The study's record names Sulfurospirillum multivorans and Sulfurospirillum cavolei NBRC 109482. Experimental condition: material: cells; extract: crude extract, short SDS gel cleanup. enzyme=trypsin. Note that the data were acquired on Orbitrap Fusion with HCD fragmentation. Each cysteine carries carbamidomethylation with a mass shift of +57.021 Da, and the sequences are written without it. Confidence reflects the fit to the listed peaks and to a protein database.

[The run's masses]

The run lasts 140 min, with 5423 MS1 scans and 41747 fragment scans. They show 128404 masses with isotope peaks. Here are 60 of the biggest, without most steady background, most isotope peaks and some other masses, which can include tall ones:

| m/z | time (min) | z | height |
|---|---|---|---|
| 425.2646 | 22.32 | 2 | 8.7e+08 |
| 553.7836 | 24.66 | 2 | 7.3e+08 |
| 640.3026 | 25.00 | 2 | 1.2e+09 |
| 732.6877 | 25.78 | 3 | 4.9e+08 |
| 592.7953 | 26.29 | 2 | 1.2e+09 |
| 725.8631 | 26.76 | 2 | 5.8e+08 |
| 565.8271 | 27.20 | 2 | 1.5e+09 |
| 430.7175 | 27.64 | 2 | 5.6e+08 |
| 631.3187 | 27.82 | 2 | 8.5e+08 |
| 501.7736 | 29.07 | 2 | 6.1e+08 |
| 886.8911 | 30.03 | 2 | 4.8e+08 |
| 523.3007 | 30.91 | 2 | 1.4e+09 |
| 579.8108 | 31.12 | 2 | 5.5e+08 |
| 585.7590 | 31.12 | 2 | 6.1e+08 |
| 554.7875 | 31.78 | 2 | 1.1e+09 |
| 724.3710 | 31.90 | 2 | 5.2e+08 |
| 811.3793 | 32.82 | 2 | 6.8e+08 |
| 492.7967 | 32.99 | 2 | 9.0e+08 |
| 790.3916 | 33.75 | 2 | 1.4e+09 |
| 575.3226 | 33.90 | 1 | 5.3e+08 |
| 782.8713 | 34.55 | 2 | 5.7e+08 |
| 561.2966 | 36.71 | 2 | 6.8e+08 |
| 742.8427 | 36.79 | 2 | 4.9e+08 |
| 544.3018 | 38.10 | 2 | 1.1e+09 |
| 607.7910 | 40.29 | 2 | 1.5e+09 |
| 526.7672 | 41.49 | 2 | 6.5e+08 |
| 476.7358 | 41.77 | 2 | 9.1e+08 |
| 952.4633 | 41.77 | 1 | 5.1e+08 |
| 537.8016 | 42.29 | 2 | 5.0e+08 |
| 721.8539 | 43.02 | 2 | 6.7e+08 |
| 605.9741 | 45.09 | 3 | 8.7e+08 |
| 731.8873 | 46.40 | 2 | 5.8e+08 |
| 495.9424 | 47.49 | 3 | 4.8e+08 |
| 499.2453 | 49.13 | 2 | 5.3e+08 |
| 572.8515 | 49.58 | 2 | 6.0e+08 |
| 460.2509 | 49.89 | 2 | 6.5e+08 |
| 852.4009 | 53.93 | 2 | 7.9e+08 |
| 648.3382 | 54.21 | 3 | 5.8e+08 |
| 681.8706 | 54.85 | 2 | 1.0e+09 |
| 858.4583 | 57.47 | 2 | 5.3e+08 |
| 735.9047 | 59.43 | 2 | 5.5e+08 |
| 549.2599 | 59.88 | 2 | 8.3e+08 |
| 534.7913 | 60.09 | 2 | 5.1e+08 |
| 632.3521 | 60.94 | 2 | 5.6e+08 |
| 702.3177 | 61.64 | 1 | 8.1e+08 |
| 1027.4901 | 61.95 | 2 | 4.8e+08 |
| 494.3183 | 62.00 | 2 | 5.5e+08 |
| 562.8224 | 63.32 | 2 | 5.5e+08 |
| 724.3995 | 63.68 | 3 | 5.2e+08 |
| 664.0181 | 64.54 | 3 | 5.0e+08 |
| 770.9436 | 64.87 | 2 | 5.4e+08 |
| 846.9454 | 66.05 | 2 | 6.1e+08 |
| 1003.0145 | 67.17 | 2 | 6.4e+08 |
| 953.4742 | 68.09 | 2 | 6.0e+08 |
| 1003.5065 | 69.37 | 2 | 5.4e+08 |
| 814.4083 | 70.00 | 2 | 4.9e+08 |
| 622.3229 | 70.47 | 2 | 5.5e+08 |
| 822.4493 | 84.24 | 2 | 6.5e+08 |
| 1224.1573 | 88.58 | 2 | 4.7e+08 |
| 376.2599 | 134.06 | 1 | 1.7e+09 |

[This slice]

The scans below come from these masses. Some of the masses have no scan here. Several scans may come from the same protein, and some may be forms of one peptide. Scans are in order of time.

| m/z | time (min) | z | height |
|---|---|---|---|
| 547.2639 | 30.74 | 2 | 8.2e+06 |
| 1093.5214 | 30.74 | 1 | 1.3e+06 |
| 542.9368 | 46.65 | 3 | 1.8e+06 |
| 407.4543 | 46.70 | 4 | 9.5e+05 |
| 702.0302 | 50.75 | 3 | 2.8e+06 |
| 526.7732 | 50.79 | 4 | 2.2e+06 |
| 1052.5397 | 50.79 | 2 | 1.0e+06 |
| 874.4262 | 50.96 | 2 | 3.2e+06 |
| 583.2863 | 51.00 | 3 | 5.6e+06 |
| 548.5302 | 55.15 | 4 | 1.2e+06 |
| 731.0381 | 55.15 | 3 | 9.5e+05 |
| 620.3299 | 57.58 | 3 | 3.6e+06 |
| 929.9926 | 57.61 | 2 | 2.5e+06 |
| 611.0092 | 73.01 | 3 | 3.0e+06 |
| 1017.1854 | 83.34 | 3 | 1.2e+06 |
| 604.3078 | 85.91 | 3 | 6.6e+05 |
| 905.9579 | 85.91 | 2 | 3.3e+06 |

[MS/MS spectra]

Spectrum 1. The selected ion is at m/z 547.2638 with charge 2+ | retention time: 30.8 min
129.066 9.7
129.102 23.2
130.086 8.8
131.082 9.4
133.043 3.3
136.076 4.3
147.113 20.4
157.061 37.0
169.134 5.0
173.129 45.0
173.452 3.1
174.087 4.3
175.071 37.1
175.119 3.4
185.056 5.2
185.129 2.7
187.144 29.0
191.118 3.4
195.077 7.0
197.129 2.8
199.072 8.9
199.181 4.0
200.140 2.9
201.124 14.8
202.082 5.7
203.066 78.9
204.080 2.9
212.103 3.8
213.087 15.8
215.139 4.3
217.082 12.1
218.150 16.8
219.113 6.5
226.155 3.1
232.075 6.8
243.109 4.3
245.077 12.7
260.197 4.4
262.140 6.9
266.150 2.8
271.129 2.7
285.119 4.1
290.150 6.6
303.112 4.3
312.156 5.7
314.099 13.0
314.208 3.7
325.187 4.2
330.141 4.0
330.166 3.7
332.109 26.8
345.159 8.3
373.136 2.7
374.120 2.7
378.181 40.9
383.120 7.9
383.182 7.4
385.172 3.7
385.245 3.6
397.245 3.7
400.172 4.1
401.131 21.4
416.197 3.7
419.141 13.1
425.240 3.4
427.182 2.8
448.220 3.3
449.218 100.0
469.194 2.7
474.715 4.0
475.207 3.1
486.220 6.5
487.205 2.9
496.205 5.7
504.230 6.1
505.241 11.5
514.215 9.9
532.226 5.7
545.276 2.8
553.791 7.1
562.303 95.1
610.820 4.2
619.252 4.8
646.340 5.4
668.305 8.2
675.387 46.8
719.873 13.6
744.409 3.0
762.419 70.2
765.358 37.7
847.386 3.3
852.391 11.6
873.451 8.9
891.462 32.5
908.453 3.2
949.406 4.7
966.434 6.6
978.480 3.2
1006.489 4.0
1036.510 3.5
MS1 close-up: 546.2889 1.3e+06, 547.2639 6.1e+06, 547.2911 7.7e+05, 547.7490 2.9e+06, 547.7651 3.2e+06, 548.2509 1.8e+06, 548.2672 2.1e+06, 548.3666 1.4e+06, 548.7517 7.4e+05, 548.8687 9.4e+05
Peaks accounted for: {"147.11": "y1", "218.15": "y2", "378.18": "y3", "449.22": "y4", "562.30": "y5", "675.39": "y6", "762.42": "y7", "891.46": "y8", "1006.49": "y9", "203.07": "b2", "332.11": "b3", "419.14": "b4", "532.23": "b5", "129.10": "y1-H2O", "130.09": "y1-NH3", "200.14": "y2-H2O", "201.12": "y2-NH3", "545.28": "y5-NH3", "744.41": "y7-H2O", "873.45": "y8-H2O", "185.06": "b2-H2O", "314.10": "b3-H2O", "401.13": "b4-H2O", "514.22": "b5-H2O", "175.07": "a2", "504.23": "a5", "185.13": "int. IA", "199.07": "int. ES-H2O", "204.08": "int. AC-CO", "217.08": "int. ES", "232.08": "int. AC", "245.08": "int. DE", "303.11": "int. ACA", "312.16": "int. ESL-H2O", "314.21": "int. SLI", "330.17": "int. ESL", "345.16": "int. IAC", "385.25": "int. SLIA", "416.20": "int. IACA", "133.04": "Imm-C(cam)"}
Likeliest peptide: SDESLIACAK
Confidence in the match: confident, 99%
Probable second peptide in the scan: GANSPYGWDK/2 at m/z 547.75, with b2 129.07, b3 243.11, y2 262.14, b4 330.14, y3 448.22, y4 505.24, y5 668.31, y6 765.36, y7 852.39, y8 966.43

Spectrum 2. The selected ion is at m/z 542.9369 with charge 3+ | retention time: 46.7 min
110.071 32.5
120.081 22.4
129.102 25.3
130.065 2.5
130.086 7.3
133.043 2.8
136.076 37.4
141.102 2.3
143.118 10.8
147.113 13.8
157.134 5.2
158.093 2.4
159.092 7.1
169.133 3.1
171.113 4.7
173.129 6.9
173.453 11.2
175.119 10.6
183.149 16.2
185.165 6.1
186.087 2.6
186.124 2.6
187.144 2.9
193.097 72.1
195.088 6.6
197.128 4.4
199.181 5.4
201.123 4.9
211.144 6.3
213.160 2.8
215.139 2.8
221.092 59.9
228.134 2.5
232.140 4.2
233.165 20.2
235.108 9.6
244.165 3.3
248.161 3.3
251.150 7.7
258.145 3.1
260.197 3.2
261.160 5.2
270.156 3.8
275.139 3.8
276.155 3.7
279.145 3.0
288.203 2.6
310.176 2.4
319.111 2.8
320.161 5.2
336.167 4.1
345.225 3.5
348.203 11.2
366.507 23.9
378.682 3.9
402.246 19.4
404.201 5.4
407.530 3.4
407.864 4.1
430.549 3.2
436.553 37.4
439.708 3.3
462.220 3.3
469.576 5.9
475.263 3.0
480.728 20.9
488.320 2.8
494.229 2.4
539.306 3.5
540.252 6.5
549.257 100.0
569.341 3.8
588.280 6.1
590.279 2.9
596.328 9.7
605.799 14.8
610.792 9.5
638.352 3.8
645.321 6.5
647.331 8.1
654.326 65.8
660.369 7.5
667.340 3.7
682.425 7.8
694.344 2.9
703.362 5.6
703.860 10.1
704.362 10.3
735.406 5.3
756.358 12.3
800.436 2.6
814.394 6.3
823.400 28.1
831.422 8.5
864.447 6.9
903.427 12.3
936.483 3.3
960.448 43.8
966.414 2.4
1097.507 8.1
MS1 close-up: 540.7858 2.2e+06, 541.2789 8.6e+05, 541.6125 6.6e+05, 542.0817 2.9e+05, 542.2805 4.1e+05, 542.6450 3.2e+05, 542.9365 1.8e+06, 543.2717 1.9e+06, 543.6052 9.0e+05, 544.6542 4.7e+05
Peaks accounted for: {"175.12": "y1", "232.14": "y2", "345.23": "y3", "402.25": "y4", "539.31": "y5", "270.16": "y5++", "596.33": "y6", "756.36": "y7", "378.68": "y7++", "903.43": "y8", "960.45": "y9", "480.73": "y9++", "1097.51": "y10", "549.26": "y10++", "605.80": "y11++", "654.33": "y12++", "436.55": "y12+++", "703.86": "y13++", "469.58": "y13+++", "221.09": "b2", "320.16": "b3", "158.09": "y1-NH3", "193.10": "a2", "143.12": "int. GI-CO", "169.13": "int. VP-CO", "171.11": "int. GI", "183.15": "int. PL-CO", "195.09": "int. HG", "197.13": "int. VP", "211.14": "int. PL", "228.13": "int. GIG", "251.15": "int. LH", "348.20": "int. PLH", "110.07": "Imm-H", "120.08": "Imm-F", "133.04": "Imm-C(cam)", "136.08": "Imm-Y", "704.36": "y13++ isotope"}
Likeliest peptide: GYVPLHGFCGHGIGR
Confidence in the match: confident, 99%

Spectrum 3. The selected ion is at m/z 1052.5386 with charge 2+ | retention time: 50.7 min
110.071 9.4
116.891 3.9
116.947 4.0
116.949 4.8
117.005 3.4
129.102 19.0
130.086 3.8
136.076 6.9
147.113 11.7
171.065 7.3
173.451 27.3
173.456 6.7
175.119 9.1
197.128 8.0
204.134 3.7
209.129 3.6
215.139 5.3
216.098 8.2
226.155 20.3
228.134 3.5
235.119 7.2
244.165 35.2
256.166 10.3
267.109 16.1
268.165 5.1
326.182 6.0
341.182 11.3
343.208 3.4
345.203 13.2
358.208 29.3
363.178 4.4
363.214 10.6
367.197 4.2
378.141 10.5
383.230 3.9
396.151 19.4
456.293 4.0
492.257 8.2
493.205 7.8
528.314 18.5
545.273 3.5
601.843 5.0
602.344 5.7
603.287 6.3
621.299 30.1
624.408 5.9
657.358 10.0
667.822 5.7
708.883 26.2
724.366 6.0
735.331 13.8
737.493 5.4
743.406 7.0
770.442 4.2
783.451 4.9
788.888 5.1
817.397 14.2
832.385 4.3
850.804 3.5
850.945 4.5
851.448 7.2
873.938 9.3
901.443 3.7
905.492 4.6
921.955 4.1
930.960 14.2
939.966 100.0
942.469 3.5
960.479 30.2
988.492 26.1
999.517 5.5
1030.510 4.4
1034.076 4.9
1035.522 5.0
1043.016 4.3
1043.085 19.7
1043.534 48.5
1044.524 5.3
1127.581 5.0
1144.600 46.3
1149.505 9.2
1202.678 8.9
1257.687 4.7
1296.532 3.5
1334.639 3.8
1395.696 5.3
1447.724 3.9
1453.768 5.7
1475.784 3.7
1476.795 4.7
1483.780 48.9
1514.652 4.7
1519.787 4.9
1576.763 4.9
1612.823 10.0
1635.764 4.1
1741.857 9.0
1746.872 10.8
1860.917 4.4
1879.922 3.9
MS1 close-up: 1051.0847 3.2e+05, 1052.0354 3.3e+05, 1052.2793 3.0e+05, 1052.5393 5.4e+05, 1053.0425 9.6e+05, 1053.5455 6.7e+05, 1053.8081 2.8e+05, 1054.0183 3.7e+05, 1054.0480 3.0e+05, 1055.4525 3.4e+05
Peaks accounted for: {"147.11": "y1", "244.17": "y2", "358.21": "y3", "528.31": "y5", "657.36": "y6", "770.44": "y7", "1144.60": "y10", "1257.69": "y11", "1483.78": "y13", "1612.82": "y14", "1741.86": "y15", "939.97": "y16++", "988.49": "y17++", "226.16": "b2", "363.21": "b3", "492.26": "b4", "621.30": "b5", "960.48": "b8", "1334.64": "b11", "667.82": "b11++", "1447.72": "b12", "724.37": "b12++", "1576.76": "b13", "788.89": "b13++", "817.40": "b14++", "1746.87": "b15", "873.94": "b15++", "1860.92": "b16", "930.96": "b16++", "129.10": "y1-H2O", "130.09": "y1-NH3", "341.18": "y3-NH3", "1127.58": "y10-NH3", "209.13": "b2-NH3", "345.20": "b3-H2O", "603.29": "b5-H2O", "942.47": "b8-H2O", "921.96": "b16-H2O++", "1043.53": "p-H2O++", "228.13": "int. IN", "235.12": "int. PH", "267.11": "int. HE", "378.14": "int. HEE-H2O", "396.15": "int. HEE", "493.21": "int. PHEE", "110.07": "Imm-H", "136.08": "Imm-Y"}
Likeliest peptide: KPHEEPEIPNYLEGINPK
Confidence in the match: probable, 95%

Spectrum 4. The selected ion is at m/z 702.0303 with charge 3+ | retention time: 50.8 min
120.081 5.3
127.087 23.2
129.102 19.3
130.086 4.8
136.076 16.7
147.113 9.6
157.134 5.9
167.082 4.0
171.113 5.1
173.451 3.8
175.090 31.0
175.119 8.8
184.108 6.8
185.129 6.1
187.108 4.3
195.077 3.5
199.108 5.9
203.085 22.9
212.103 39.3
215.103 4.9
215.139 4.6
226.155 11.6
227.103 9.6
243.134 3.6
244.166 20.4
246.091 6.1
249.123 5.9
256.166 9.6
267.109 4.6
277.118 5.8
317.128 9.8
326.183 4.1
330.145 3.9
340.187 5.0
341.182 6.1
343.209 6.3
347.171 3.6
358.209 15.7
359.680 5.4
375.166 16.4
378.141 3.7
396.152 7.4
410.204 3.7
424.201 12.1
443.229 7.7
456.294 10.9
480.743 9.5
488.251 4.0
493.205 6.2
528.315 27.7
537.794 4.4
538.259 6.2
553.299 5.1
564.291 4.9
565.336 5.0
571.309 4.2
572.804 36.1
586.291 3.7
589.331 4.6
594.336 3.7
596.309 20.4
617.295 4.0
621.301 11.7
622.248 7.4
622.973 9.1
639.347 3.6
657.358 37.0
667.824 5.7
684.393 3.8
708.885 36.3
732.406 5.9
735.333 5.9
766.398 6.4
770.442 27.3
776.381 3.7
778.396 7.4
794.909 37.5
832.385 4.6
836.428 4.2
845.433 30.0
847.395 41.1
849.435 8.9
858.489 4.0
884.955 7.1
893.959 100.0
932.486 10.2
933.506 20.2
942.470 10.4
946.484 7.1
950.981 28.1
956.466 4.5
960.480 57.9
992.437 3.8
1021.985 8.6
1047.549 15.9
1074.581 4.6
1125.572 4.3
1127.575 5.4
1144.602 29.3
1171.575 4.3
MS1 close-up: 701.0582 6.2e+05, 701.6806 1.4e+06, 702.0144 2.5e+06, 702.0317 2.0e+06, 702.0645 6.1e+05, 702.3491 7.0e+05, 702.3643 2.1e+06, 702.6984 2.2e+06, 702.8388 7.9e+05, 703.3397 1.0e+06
The same neutral mass as scan 3, in a different charge state and at about the same time. Shared peaks include that scan's b11++, y1, y2, y3, y5, y6, y7 and y10.
Peaks accounted for: {"147.11": "y1", "244.17": "y2", "358.21": "y3", "528.32": "y5", "657.36": "y6", "770.44": "y7", "933.51": "y8", "1047.55": "y9", "1144.60": "y10", "572.80": "y10++", "226.16": "b2", "621.30": "b5", "359.68": "b6++", "847.40": "b7", "424.20": "b7++", "960.48": "b8", "480.74": "b8++", "1171.58": "b10", "586.29": "b10++", "667.82": "b11++", "129.10": "y1-H2O", "130.09": "y1-NH3", "341.18": "y3-NH3", "639.35": "y6-H2O", "1127.58": "y10-NH3", "564.29": "y10-NH3++", "942.47": "b8-H2O", "932.49": "a8", "340.19": "int. PEI", "375.17": "int. PNY", "378.14": "int. HEE-H2O", "396.15": "int. HEE", "488.25": "int. IPNY", "493.21": "int. PHEE", "617.30": "int. PNYLE", "136.08": "Imm-Y"}
Likeliest peptide: KPHEEPEIPNYLEGINPK
Confidence in the match: probable, 95%
Probable second peptide in the scan: AMNPTGDGQTRIEFEIPAR/3 at m/z 701.68, with y1 175.12, b2 203.09, b3 317.13, y3 343.21, y4 456.29, y6 732.41

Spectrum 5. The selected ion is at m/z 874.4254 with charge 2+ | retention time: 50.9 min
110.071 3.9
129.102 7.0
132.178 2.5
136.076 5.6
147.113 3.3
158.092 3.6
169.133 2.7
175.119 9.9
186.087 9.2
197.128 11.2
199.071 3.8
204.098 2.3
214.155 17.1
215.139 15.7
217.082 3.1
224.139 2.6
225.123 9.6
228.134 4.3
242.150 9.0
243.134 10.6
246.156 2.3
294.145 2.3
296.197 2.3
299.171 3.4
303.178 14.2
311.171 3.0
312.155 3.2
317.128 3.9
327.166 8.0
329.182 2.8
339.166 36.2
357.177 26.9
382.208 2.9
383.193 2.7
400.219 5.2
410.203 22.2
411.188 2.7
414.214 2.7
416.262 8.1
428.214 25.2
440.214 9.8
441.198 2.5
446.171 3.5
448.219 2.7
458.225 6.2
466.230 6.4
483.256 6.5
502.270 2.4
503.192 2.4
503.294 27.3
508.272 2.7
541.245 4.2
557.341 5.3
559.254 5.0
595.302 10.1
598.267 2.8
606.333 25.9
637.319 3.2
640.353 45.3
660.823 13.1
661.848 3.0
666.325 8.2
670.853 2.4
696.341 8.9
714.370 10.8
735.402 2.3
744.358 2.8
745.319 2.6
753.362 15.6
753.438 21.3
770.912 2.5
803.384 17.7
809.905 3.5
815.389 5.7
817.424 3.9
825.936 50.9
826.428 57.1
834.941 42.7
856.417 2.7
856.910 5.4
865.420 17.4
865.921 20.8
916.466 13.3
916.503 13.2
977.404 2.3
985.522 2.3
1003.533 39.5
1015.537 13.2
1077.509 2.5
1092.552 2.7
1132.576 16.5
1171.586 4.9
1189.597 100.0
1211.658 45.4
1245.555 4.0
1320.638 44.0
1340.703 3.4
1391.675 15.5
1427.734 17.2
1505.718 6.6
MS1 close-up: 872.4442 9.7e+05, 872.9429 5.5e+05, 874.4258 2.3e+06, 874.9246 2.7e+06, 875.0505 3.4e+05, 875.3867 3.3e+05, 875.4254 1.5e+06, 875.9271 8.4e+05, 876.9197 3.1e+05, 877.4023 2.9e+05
Peaks accounted for: {"175.12": "y1", "246.16": "y2", "303.18": "y3", "416.26": "y4", "503.29": "y5", "640.35": "y6", "753.44": "y7", "916.50": "y8", "1003.53": "y9", "502.27": "y9++", "1132.58": "y10", "1189.60": "y11", "595.30": "y11++", "1320.64": "y12", "660.82": "y12++", "1391.68": "y13", "696.34": "y13++", "1505.72": "y14", "753.36": "y14++", "809.91": "y15++", "243.13": "b2", "357.18": "b3", "428.21": "b4", "559.25": "b5", "745.32": "b7", "1245.56": "b11", "158.09": "y1-NH3", "985.52": "y9-H2O", "1171.59": "y11-H2O", "744.36": "y14-H2O++", "225.12": "b2-H2O", "339.17": "b3-H2O", "410.20": "b4-H2O", "411.19": "b4-NH3", "541.25": "b5-H2O", "598.27": "b6-H2O", "977.40": "b9-H2O", "215.14": "a2", "329.18": "a3", "400.22": "a4", "865.42": "p-H2O++", "186.09": "int. NA", "199.07": "int. ES-H2O", "217.08": "int. ES", "228.13": "int. LN", "242.15": "int. LGA", "299.17": "int. LNA", "317.13": "int. NAM", "414.21": "int. YIH", "110.07": "Imm-H", "136.08": "Imm-Y", "865.92": "p-H2O++ isotope"}
Likeliest peptide: ELNAMGESYIHSLGAR
Confidence in the match: confident, 99%

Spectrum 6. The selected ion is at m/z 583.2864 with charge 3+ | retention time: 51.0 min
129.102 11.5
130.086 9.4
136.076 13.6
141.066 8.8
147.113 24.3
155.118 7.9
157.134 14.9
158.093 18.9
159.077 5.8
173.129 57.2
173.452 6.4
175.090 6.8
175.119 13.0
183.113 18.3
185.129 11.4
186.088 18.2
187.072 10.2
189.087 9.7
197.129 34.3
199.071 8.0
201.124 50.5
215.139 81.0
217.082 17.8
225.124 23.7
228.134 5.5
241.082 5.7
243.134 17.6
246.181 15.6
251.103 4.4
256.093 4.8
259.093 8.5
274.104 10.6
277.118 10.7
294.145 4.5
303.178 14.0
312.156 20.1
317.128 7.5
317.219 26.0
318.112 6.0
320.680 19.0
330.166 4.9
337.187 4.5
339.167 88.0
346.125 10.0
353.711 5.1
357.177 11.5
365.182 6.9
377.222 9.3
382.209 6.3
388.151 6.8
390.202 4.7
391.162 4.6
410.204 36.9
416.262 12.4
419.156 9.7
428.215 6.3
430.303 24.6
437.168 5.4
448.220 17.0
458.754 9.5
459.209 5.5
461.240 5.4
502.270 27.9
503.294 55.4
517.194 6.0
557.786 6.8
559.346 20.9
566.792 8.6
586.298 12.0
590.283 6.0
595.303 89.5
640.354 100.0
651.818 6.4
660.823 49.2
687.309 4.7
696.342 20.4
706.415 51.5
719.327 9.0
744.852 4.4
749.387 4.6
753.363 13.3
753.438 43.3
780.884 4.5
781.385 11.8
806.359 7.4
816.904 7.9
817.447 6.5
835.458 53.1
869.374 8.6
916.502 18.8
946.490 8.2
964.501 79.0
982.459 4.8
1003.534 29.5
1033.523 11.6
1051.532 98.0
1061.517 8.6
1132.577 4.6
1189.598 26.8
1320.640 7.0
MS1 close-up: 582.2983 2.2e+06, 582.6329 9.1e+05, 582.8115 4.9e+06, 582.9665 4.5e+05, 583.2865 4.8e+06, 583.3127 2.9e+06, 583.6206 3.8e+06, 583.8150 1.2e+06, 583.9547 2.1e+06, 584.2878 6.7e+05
The same neutral mass as scan 5, in a different charge state and at about the same time. Shared peaks include that scan's y9++, y10, y11, y11++, y12, y12++, y13++ and y14++.
Peaks accounted for: {"175.12": "y1", "303.18": "y3", "416.26": "y4", "503.29": "y5", "640.35": "y6", "320.68": "y6++", "753.44": "y7", "377.22": "y7++", "916.50": "y8", "458.75": "y8++", "1003.53": "y9", "502.27": "y9++", "1132.58": "y10", "566.79": "y10++", "1189.60": "y11", "595.30": "y11++", "1320.64": "y12", "660.82": "y12++", "696.34": "y13++", "753.36": "y14++", "243.13": "b2", "357.18": "b3", "428.22": "b4", "158.09": "y1-NH3", "557.79": "y10-H2O++", "586.30": "y11-H2O++", "651.82": "y12-H2O++", "744.85": "y14-NH3++", "225.12": "b2-H2O", "339.17": "b3-H2O", "410.20": "b4-H2O", "215.14": "a2", "159.08": "int. GE-CO", "173.13": "int. SL-CO", "183.11": "int. SL-H2O", "186.09": "int. NA", "187.07": "int. GE", "189.09": "int. ES-CO", "199.07": "int. ES-H2O", "201.12": "int. SL", "217.08": "int. ES", "228.13": "int. LN", "251.10": "int. SY", "256.09": "int. GES-H2O", "274.10": "int. GES", "317.13": "int. NAM", "318.11": "int. MGE", "437.17": "int. GESY", "136.08": "Imm-Y"}
Likeliest peptide: ELNAMGESYIHSLGAR
Confidence in the match: confident, 99%

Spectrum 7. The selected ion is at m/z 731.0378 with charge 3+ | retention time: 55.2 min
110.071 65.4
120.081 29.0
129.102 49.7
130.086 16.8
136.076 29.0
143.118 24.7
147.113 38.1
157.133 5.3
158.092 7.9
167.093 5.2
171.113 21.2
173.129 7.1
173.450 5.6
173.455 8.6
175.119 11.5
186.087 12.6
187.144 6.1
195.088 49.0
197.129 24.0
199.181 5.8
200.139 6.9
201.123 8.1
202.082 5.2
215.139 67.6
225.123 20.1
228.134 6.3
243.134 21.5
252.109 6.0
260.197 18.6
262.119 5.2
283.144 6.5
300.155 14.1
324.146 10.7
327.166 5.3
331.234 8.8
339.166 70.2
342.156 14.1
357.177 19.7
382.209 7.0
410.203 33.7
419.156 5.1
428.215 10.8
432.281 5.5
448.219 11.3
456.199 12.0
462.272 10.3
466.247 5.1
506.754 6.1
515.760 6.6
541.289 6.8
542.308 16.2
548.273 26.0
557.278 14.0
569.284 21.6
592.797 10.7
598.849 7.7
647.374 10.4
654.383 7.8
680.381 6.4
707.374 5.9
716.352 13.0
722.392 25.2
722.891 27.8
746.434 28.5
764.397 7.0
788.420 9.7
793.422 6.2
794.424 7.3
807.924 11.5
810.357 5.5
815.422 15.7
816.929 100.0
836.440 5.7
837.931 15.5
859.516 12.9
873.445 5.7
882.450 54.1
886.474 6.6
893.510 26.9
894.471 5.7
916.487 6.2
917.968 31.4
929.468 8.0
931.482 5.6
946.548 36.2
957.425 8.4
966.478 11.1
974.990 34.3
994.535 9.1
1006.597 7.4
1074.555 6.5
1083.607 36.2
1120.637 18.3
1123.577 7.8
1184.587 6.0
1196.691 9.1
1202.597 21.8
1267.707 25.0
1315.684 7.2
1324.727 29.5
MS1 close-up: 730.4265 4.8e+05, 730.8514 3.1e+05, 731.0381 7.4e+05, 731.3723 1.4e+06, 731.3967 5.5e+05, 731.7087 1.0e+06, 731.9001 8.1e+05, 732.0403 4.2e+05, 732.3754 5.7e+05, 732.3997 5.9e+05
Relative to scan 6, the neutral mass is about 443.25 Da heavier. The peaks in common include scan 6's b2, b3 and b4. Shifted by that mass, divided by the ion's charge: scan 6's y3 to 746.43 (y7 here), y4 to 859.52 (y8 here), y5 to 946.55 (y9 here), y6 to 1083.61 (y10 here), y6++ to 542.31 (y10++ here).
Peaks accounted for: {"147.11": "y1", "462.27": "y4", "746.43": "y7", "859.52": "y8", "946.55": "y9", "1083.61": "y10", "542.31": "y10++", "1196.69": "y11", "598.85": "y11++", "680.38": "y12++", "788.42": "y14++", "816.93": "y15++", "882.45": "y16++", "917.97": "y17++", "974.99": "y18++", "243.13": "b2", "357.18": "b3", "428.22": "b4", "129.10": "y1-H2O", "130.09": "y1-NH3", "807.92": "y15-H2O++", "873.45": "y16-H2O++", "966.48": "y18-NH3++", "225.12": "b2-H2O", "339.17": "b3-H2O", "410.20": "b4-H2O", "215.14": "a2", "143.12": "int. LG-CO", "158.09": "int. NA-CO", "171.11": "int. LG", "173.13": "int. SL-CO", "186.09": "int. NA", "200.14": "int. LN-CO", "201.12": "int. SL", "228.13": "int. LN", "110.07": "Imm-H", "120.08": "Imm-F", "136.08": "Imm-Y"}
Likeliest peptide: ELNAMGESYIHSLGARPAFK
Confidence in the match: confident, 99%
Probable second peptide in the scan: HGFNIFVNTTAIK/2 at m/z 731.40, with b2 195.09, y2 260.20, y3 331.23, b3 342.16, y4 432.28, b4 456.20, b5 569.28, y6 647.37, b6 716.35, b7 815.42, y8 893.51, b8 929.47, y9 1006.60, y10 1120.64, b11 1202.60, y11 1267.71, b12 1315.68, y12 1324.73

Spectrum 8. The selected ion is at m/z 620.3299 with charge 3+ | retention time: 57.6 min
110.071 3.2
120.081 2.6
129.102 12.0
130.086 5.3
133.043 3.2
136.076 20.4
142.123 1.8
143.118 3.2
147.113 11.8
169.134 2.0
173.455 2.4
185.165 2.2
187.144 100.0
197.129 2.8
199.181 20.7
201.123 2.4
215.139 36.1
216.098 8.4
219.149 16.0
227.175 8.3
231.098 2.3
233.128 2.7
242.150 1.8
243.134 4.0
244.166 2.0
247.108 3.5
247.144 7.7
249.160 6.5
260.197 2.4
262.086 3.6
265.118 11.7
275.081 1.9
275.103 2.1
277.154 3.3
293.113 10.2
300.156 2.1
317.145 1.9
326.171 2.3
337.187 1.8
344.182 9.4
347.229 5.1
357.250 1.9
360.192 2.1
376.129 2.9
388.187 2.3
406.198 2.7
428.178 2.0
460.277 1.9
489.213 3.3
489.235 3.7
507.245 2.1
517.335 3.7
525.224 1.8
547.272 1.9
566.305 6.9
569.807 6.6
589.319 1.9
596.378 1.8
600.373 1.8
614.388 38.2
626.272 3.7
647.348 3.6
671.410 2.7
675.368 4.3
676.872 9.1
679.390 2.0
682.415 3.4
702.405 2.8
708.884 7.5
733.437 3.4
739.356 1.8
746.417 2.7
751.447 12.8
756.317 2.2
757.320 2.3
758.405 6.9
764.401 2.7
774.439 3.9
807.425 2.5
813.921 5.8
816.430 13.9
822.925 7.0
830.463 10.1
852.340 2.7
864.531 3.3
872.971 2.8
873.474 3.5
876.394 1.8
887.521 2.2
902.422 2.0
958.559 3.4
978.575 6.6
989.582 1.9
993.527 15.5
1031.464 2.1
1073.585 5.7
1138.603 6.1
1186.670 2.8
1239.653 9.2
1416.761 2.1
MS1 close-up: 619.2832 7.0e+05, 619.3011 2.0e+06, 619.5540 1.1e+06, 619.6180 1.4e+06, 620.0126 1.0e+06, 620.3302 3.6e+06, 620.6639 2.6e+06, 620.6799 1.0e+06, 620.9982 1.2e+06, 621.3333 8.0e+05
Peaks accounted for: {"147.11": "y1", "260.20": "y2", "347.23": "y3", "517.34": "y5", "614.39": "y6", "751.45": "y7", "864.53": "y8", "978.58": "y9", "1138.60": "y10", "569.81": "y10++", "1239.65": "y11", "676.87": "y12++", "758.41": "y13++", "822.93": "y14++", "215.14": "b2", "344.18": "b3", "507.25": "b4", "129.10": "y1-H2O", "130.09": "y1-NH3", "596.38": "y6-H2O", "733.44": "y7-H2O", "813.92": "y14-H2O++", "197.13": "b2-H2O", "326.17": "b3-H2O", "489.24": "b4-H2O", "187.14": "a2", "201.12": "int. LS", "243.13": "int. LE", "249.16": "int. YL-CO", "262.09": "int. TC", "265.12": "int. EY-CO", "275.08": "int. CN", "275.10": "int. EY-H2O", "277.15": "int. YL", "293.11": "int. EY", "376.13": "int. TCN", "388.19": "int. LEY-H2O", "406.20": "int. LEY", "489.21": "int. LTCN", "525.22": "int. CNIH", "110.07": "Imm-H", "133.04": "Imm-C(cam)", "136.08": "Imm-Y"}
Likeliest peptide: TLEYLTCNIHPGLSLK
Confidence in the match: confident, 99%
Probable second peptide in the scan: ILSQTEIDALVKEEAAK/3 at m/z 620.01, with b2 227.18, y5 547.27, y6 675.37, y7 774.44, y8 887.52, y9 958.56, y10 1073.59, y11 1186.67, y13 1416.76

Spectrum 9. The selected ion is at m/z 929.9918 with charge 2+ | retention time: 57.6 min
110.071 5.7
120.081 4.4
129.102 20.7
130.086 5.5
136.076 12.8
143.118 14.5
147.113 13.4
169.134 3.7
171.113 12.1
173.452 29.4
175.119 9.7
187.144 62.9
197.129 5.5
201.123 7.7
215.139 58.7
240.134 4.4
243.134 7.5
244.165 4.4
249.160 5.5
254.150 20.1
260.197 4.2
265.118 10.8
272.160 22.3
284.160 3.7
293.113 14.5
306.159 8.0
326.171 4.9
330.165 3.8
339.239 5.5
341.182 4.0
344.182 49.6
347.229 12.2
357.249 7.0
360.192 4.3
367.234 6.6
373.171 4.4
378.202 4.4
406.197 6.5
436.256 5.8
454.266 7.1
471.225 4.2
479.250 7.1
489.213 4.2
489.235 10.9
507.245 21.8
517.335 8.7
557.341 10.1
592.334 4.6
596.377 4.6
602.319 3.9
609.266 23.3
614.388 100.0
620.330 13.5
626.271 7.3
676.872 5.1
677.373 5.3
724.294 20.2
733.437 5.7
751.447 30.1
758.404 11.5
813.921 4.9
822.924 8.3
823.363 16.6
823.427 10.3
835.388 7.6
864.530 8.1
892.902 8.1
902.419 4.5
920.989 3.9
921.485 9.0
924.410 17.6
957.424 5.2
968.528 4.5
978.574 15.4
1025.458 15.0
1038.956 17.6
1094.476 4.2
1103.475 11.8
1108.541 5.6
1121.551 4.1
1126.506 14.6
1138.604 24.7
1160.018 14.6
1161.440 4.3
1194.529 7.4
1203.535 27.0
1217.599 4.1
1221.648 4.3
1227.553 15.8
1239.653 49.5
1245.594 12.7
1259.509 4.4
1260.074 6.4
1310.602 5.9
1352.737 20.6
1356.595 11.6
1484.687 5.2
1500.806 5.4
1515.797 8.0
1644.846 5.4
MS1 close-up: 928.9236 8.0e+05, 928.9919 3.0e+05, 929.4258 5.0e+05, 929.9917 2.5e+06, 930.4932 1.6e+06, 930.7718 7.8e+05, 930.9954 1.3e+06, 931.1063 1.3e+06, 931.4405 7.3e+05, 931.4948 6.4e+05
The same neutral mass as scan 8, at another charge and at about the same time. Recurring here: scan 8's y7, y8, y9, y10, y11, y12++, y13++ and y14++.
Peaks accounted for: {"147.11": "y1", "260.20": "y2", "347.23": "y3", "517.34": "y5", "614.39": "y6", "751.45": "y7", "864.53": "y8", "978.57": "y9", "1138.60": "y10", "1239.65": "y11", "1352.74": "y12", "676.87": "y12++", "1515.80": "y13", "758.40": "y13++", "1644.85": "y14", "822.92": "y14++", "215.14": "b2", "344.18": "b3", "507.25": "b4", "620.33": "b5", "1108.54": "b9", "1245.59": "b10", "129.10": "y1-H2O", "130.09": "y1-NH3", "596.38": "y6-H2O", "733.44": "y7-H2O", "1221.65": "y11-H2O", "813.92": "y14-H2O++", "197.13": "b2-H2O", "326.17": "b3-H2O", "489.24": "b4-H2O", "602.32": "b5-H2O", "187.14": "a2", "479.25": "a4", "592.33": "a5", "1217.60": "a10", "920.99": "p-H2O++", "921.49": "p-NH3++", "201.12": "int. LS", "243.13": "int. LE", "265.12": "int. EY-CO", "293.11": "int. EY", "360.19": "int. YLT-H2O", "378.20": "int. YLT", "406.20": "int. LEY", "489.21": "int. LTCN", "110.07": "Imm-H", "136.08": "Imm-Y", "677.37": "y12++ isotope", "823.43": "y14++ isotope"}
Likeliest peptide: TLEYLTCNIHPGLSLK
Confidence in the match: confident, 99%
Probable second peptide in the scan: GLTLSLEYEDGQKETTTTVDSSEMR/3 at m/z 930.77, with b2 171.11, y1 175.12, b3 272.16, y2 306.16, y5 609.27, y6 724.29, y7 823.36, y8 924.41, y9 1025.46, y10 1126.51, y11 1227.55, y12 1356.60, y13 1484.69

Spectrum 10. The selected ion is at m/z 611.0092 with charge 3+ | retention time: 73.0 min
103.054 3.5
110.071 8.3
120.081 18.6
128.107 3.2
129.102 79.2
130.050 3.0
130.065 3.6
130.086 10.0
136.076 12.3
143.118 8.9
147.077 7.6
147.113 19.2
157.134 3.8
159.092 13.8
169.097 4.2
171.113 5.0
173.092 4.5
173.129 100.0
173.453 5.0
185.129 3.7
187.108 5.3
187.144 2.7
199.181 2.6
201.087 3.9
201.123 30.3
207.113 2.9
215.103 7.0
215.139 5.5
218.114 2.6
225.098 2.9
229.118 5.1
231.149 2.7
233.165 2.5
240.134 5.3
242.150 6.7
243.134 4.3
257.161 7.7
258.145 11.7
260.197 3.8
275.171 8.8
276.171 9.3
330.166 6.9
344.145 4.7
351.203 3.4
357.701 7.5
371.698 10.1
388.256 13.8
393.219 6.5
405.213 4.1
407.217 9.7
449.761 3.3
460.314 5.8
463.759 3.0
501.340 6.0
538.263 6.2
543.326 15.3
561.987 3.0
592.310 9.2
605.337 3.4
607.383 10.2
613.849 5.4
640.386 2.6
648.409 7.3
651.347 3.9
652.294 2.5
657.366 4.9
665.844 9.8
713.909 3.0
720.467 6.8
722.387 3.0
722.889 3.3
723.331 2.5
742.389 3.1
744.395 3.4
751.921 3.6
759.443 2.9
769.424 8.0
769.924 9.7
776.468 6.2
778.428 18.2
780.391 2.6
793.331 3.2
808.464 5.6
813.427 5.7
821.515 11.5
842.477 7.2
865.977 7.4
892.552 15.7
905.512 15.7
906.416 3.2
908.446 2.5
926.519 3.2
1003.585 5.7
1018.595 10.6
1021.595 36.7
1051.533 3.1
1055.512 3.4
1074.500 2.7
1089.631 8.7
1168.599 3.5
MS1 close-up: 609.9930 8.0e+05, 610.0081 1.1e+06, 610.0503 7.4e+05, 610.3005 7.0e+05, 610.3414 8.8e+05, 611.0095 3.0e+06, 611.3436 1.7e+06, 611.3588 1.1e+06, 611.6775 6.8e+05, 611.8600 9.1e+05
Peaks accounted for: {"147.11": "y1", "275.17": "y2", "388.26": "y3", "501.34": "y4", "648.41": "y5", "776.47": "y6", "905.51": "y7", "1018.60": "y8", "1089.63": "y9", "613.85": "y10++", "657.37": "y11++", "713.91": "y12++", "778.43": "y13++", "842.48": "y14++", "561.99": "y14+++", "276.17": "b2", "405.21": "b3", "742.39": "b6", "371.70": "b6++", "813.43": "b7", "407.22": "b7++", "926.52": "b8", "463.76": "b8++", "592.31": "b10++", "665.84": "b11++", "722.39": "b12++", "129.10": "y1-H2O", "130.09": "y1-NH3", "257.16": "y2-H2O", "258.15": "y2-NH3", "759.44": "y6-NH3", "769.42": "y13-H2O++", "769.92": "b13-H2O++", "330.17": "int. ELS", "110.07": "Imm-H", "120.08": "Imm-F", "722.89": "b12++ isotope"}
Likeliest peptide: FKELSHAIEQFILQK
Confidence in the match: confident, 99%

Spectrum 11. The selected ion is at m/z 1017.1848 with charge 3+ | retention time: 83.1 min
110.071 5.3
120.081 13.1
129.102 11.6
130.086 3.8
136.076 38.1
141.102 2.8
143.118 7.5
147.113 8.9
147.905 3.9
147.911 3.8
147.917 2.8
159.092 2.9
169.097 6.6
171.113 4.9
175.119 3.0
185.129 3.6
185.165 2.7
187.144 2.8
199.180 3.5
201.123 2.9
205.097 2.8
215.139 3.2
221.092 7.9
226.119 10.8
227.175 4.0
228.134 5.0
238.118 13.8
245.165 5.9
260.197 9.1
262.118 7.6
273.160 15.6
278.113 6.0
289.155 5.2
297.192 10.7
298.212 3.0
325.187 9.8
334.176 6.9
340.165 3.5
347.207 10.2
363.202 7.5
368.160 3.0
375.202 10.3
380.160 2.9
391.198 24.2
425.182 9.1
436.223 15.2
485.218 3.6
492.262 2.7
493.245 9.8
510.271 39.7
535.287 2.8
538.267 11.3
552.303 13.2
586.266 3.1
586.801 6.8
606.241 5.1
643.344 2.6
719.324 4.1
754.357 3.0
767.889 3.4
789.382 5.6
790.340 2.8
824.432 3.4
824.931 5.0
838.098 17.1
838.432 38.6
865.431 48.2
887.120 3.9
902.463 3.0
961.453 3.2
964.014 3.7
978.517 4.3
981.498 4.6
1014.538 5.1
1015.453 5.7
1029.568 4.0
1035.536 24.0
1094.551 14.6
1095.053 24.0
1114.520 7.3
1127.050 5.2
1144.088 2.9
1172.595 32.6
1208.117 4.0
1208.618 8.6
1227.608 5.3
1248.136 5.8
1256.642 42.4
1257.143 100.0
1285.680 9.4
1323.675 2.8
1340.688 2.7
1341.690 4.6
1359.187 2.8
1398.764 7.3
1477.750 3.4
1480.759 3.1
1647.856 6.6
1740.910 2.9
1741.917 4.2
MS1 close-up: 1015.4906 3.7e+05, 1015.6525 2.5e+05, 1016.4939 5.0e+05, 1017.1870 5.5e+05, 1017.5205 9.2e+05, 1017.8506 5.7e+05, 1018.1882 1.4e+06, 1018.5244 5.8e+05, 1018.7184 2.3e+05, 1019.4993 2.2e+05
Peaks accounted for: {"147.11": "y1", "260.20": "y2", "552.30": "y4", "865.43": "y7", "978.52": "y8", "1035.54": "y9", "1172.60": "y10", "586.80": "y10++", "1285.68": "y11", "643.34": "y11++", "1398.76": "y12", "1740.91": "y15", "964.01": "y17++", "1014.54": "y18++", "1094.55": "y19++", "1144.09": "y20++", "1208.12": "y22++", "1256.64": "y23++", "171.11": "b2", "334.18": "b3", "391.20": "b4", "538.27": "b5", "129.10": "y1-H2O", "130.09": "y1-NH3", "1248.14": "y23-NH3++", "143.12": "a2", "363.20": "a4", "510.27": "a5", "226.12": "int. PAG", "228.13": "int. AGV", "325.19": "int. PAGV", "368.16": "int. YGF", "485.22": "int. PAGVC", "586.27": "int. PAGVCT", "606.24": "int. PTDYE", "719.32": "int. PTDYEL", "110.07": "Imm-H", "120.08": "Imm-F", "136.08": "Imm-Y", "1095.05": "y19++ isotope", "1208.62": "y22++ isotope", "1257.14": "y23++ isotope", "1741.92": "y15 isotope"}
Likeliest peptide: GLYGFPAGVCTSVNEVIIHGIPTDYELK
Confidence in the match: confident, 99%

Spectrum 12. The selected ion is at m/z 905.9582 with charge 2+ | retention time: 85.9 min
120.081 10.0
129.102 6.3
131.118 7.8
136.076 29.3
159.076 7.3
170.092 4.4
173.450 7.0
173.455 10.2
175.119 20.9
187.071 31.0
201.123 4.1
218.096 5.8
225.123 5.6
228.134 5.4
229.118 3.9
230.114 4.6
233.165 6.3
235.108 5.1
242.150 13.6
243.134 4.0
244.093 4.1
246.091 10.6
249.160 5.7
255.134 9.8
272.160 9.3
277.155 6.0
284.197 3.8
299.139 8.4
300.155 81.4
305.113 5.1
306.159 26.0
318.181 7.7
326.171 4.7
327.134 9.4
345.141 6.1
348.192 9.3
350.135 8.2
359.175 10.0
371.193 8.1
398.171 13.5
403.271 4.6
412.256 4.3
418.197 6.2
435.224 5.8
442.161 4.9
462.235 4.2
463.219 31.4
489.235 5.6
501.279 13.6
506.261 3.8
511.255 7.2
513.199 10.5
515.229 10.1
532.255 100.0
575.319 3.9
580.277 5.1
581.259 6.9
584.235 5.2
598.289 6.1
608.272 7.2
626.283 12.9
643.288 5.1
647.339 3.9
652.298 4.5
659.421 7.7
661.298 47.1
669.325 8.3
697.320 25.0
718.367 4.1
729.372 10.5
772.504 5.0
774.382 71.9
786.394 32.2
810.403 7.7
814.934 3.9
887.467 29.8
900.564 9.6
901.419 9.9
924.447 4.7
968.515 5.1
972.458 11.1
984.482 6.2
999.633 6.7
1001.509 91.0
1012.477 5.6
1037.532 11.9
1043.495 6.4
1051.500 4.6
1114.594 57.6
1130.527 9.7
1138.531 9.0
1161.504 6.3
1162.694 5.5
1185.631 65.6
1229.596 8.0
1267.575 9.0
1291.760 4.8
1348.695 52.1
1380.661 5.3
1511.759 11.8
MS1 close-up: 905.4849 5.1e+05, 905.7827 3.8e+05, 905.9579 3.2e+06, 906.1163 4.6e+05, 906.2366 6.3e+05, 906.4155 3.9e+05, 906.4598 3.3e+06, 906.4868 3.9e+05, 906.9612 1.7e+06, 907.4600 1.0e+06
Peaks accounted for: {"175.12": "y1", "306.16": "y2", "532.26": "y4", "661.30": "y5", "774.38": "y6", "887.47": "y7", "1001.51": "y8", "1114.59": "y9", "1185.63": "y10", "1348.70": "y11", "1511.76": "y12", "187.07": "b2", "300.16": "b3", "463.22": "b4", "626.28": "b5", "697.32": "b6", "810.40": "b7", "924.45": "b8", "1037.53": "b9", "515.23": "y4-NH3", "643.29": "y5-H2O", "984.48": "y8-NH3", "608.27": "b5-H2O", "159.08": "a2", "272.16": "a3", "435.22": "a4", "598.29": "a5", "669.33": "a6", "225.12": "int. IE-H2O", "228.13": "int. IN", "235.11": "int. YA", "243.13": "int. IE", "249.16": "int. LY-CO", "277.16": "int. LY", "299.14": "int. YY-CO", "327.13": "int. YY", "348.19": "int. ALY", "398.17": "int. YYA", "412.26": "int. AINI", "462.24": "int. YAIN", "511.26": "int. ALYY", "136.08": "Imm-Y"}
Likeliest peptide: DALYYAINIIEPEMR
Confidence in the match: confident, 99%

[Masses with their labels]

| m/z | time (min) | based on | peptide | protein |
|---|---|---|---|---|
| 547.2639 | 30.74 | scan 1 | SDESLIACAK | map |
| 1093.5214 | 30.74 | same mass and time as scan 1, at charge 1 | SDESLIACAK | map |
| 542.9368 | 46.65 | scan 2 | GYVPLHGFCGHGIGR | map |
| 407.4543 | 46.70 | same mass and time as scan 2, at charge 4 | GYVPLHGFCGHGIGR | map |
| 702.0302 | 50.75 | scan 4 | KPHEEPEIPNYLEGINPK | map |
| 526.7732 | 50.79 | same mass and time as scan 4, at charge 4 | KPHEEPEIPNYLEGINPK | map |
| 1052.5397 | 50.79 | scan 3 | KPHEEPEIPNYLEGINPK | map |
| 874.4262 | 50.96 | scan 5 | ELNAMGESYIHSLGAR | map |
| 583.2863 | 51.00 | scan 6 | ELNAMGESYIHSLGAR | map |
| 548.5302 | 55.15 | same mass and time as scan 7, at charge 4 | ELNAMGESYIHSLGARPAFK | map |
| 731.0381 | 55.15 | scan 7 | ELNAMGESYIHSLGARPAFK | map |
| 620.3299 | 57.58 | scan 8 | TLEYLTCNIHPGLSLK | map |
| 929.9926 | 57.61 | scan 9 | TLEYLTCNIHPGLSLK | map |
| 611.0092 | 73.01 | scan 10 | FKELSHAIEQFILQK | map |
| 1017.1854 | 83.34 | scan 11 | GLYGFPAGVCTSVNEVIIHGIPTDYELK | map |
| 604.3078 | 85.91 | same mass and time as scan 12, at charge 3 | DALYYAINIIEPEMR | map |
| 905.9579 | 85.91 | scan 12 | DALYYAINIIEPEMR | map |

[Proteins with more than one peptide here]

- Scans 1, 2, 3, 4, 5, 6, 7, 8, 9, 10, 11 and 12: 9 peptides of Methionine aminopeptidase (map, A0AA86AN77). These scans cover residues 24-87 and 119-191 of its 252 residues.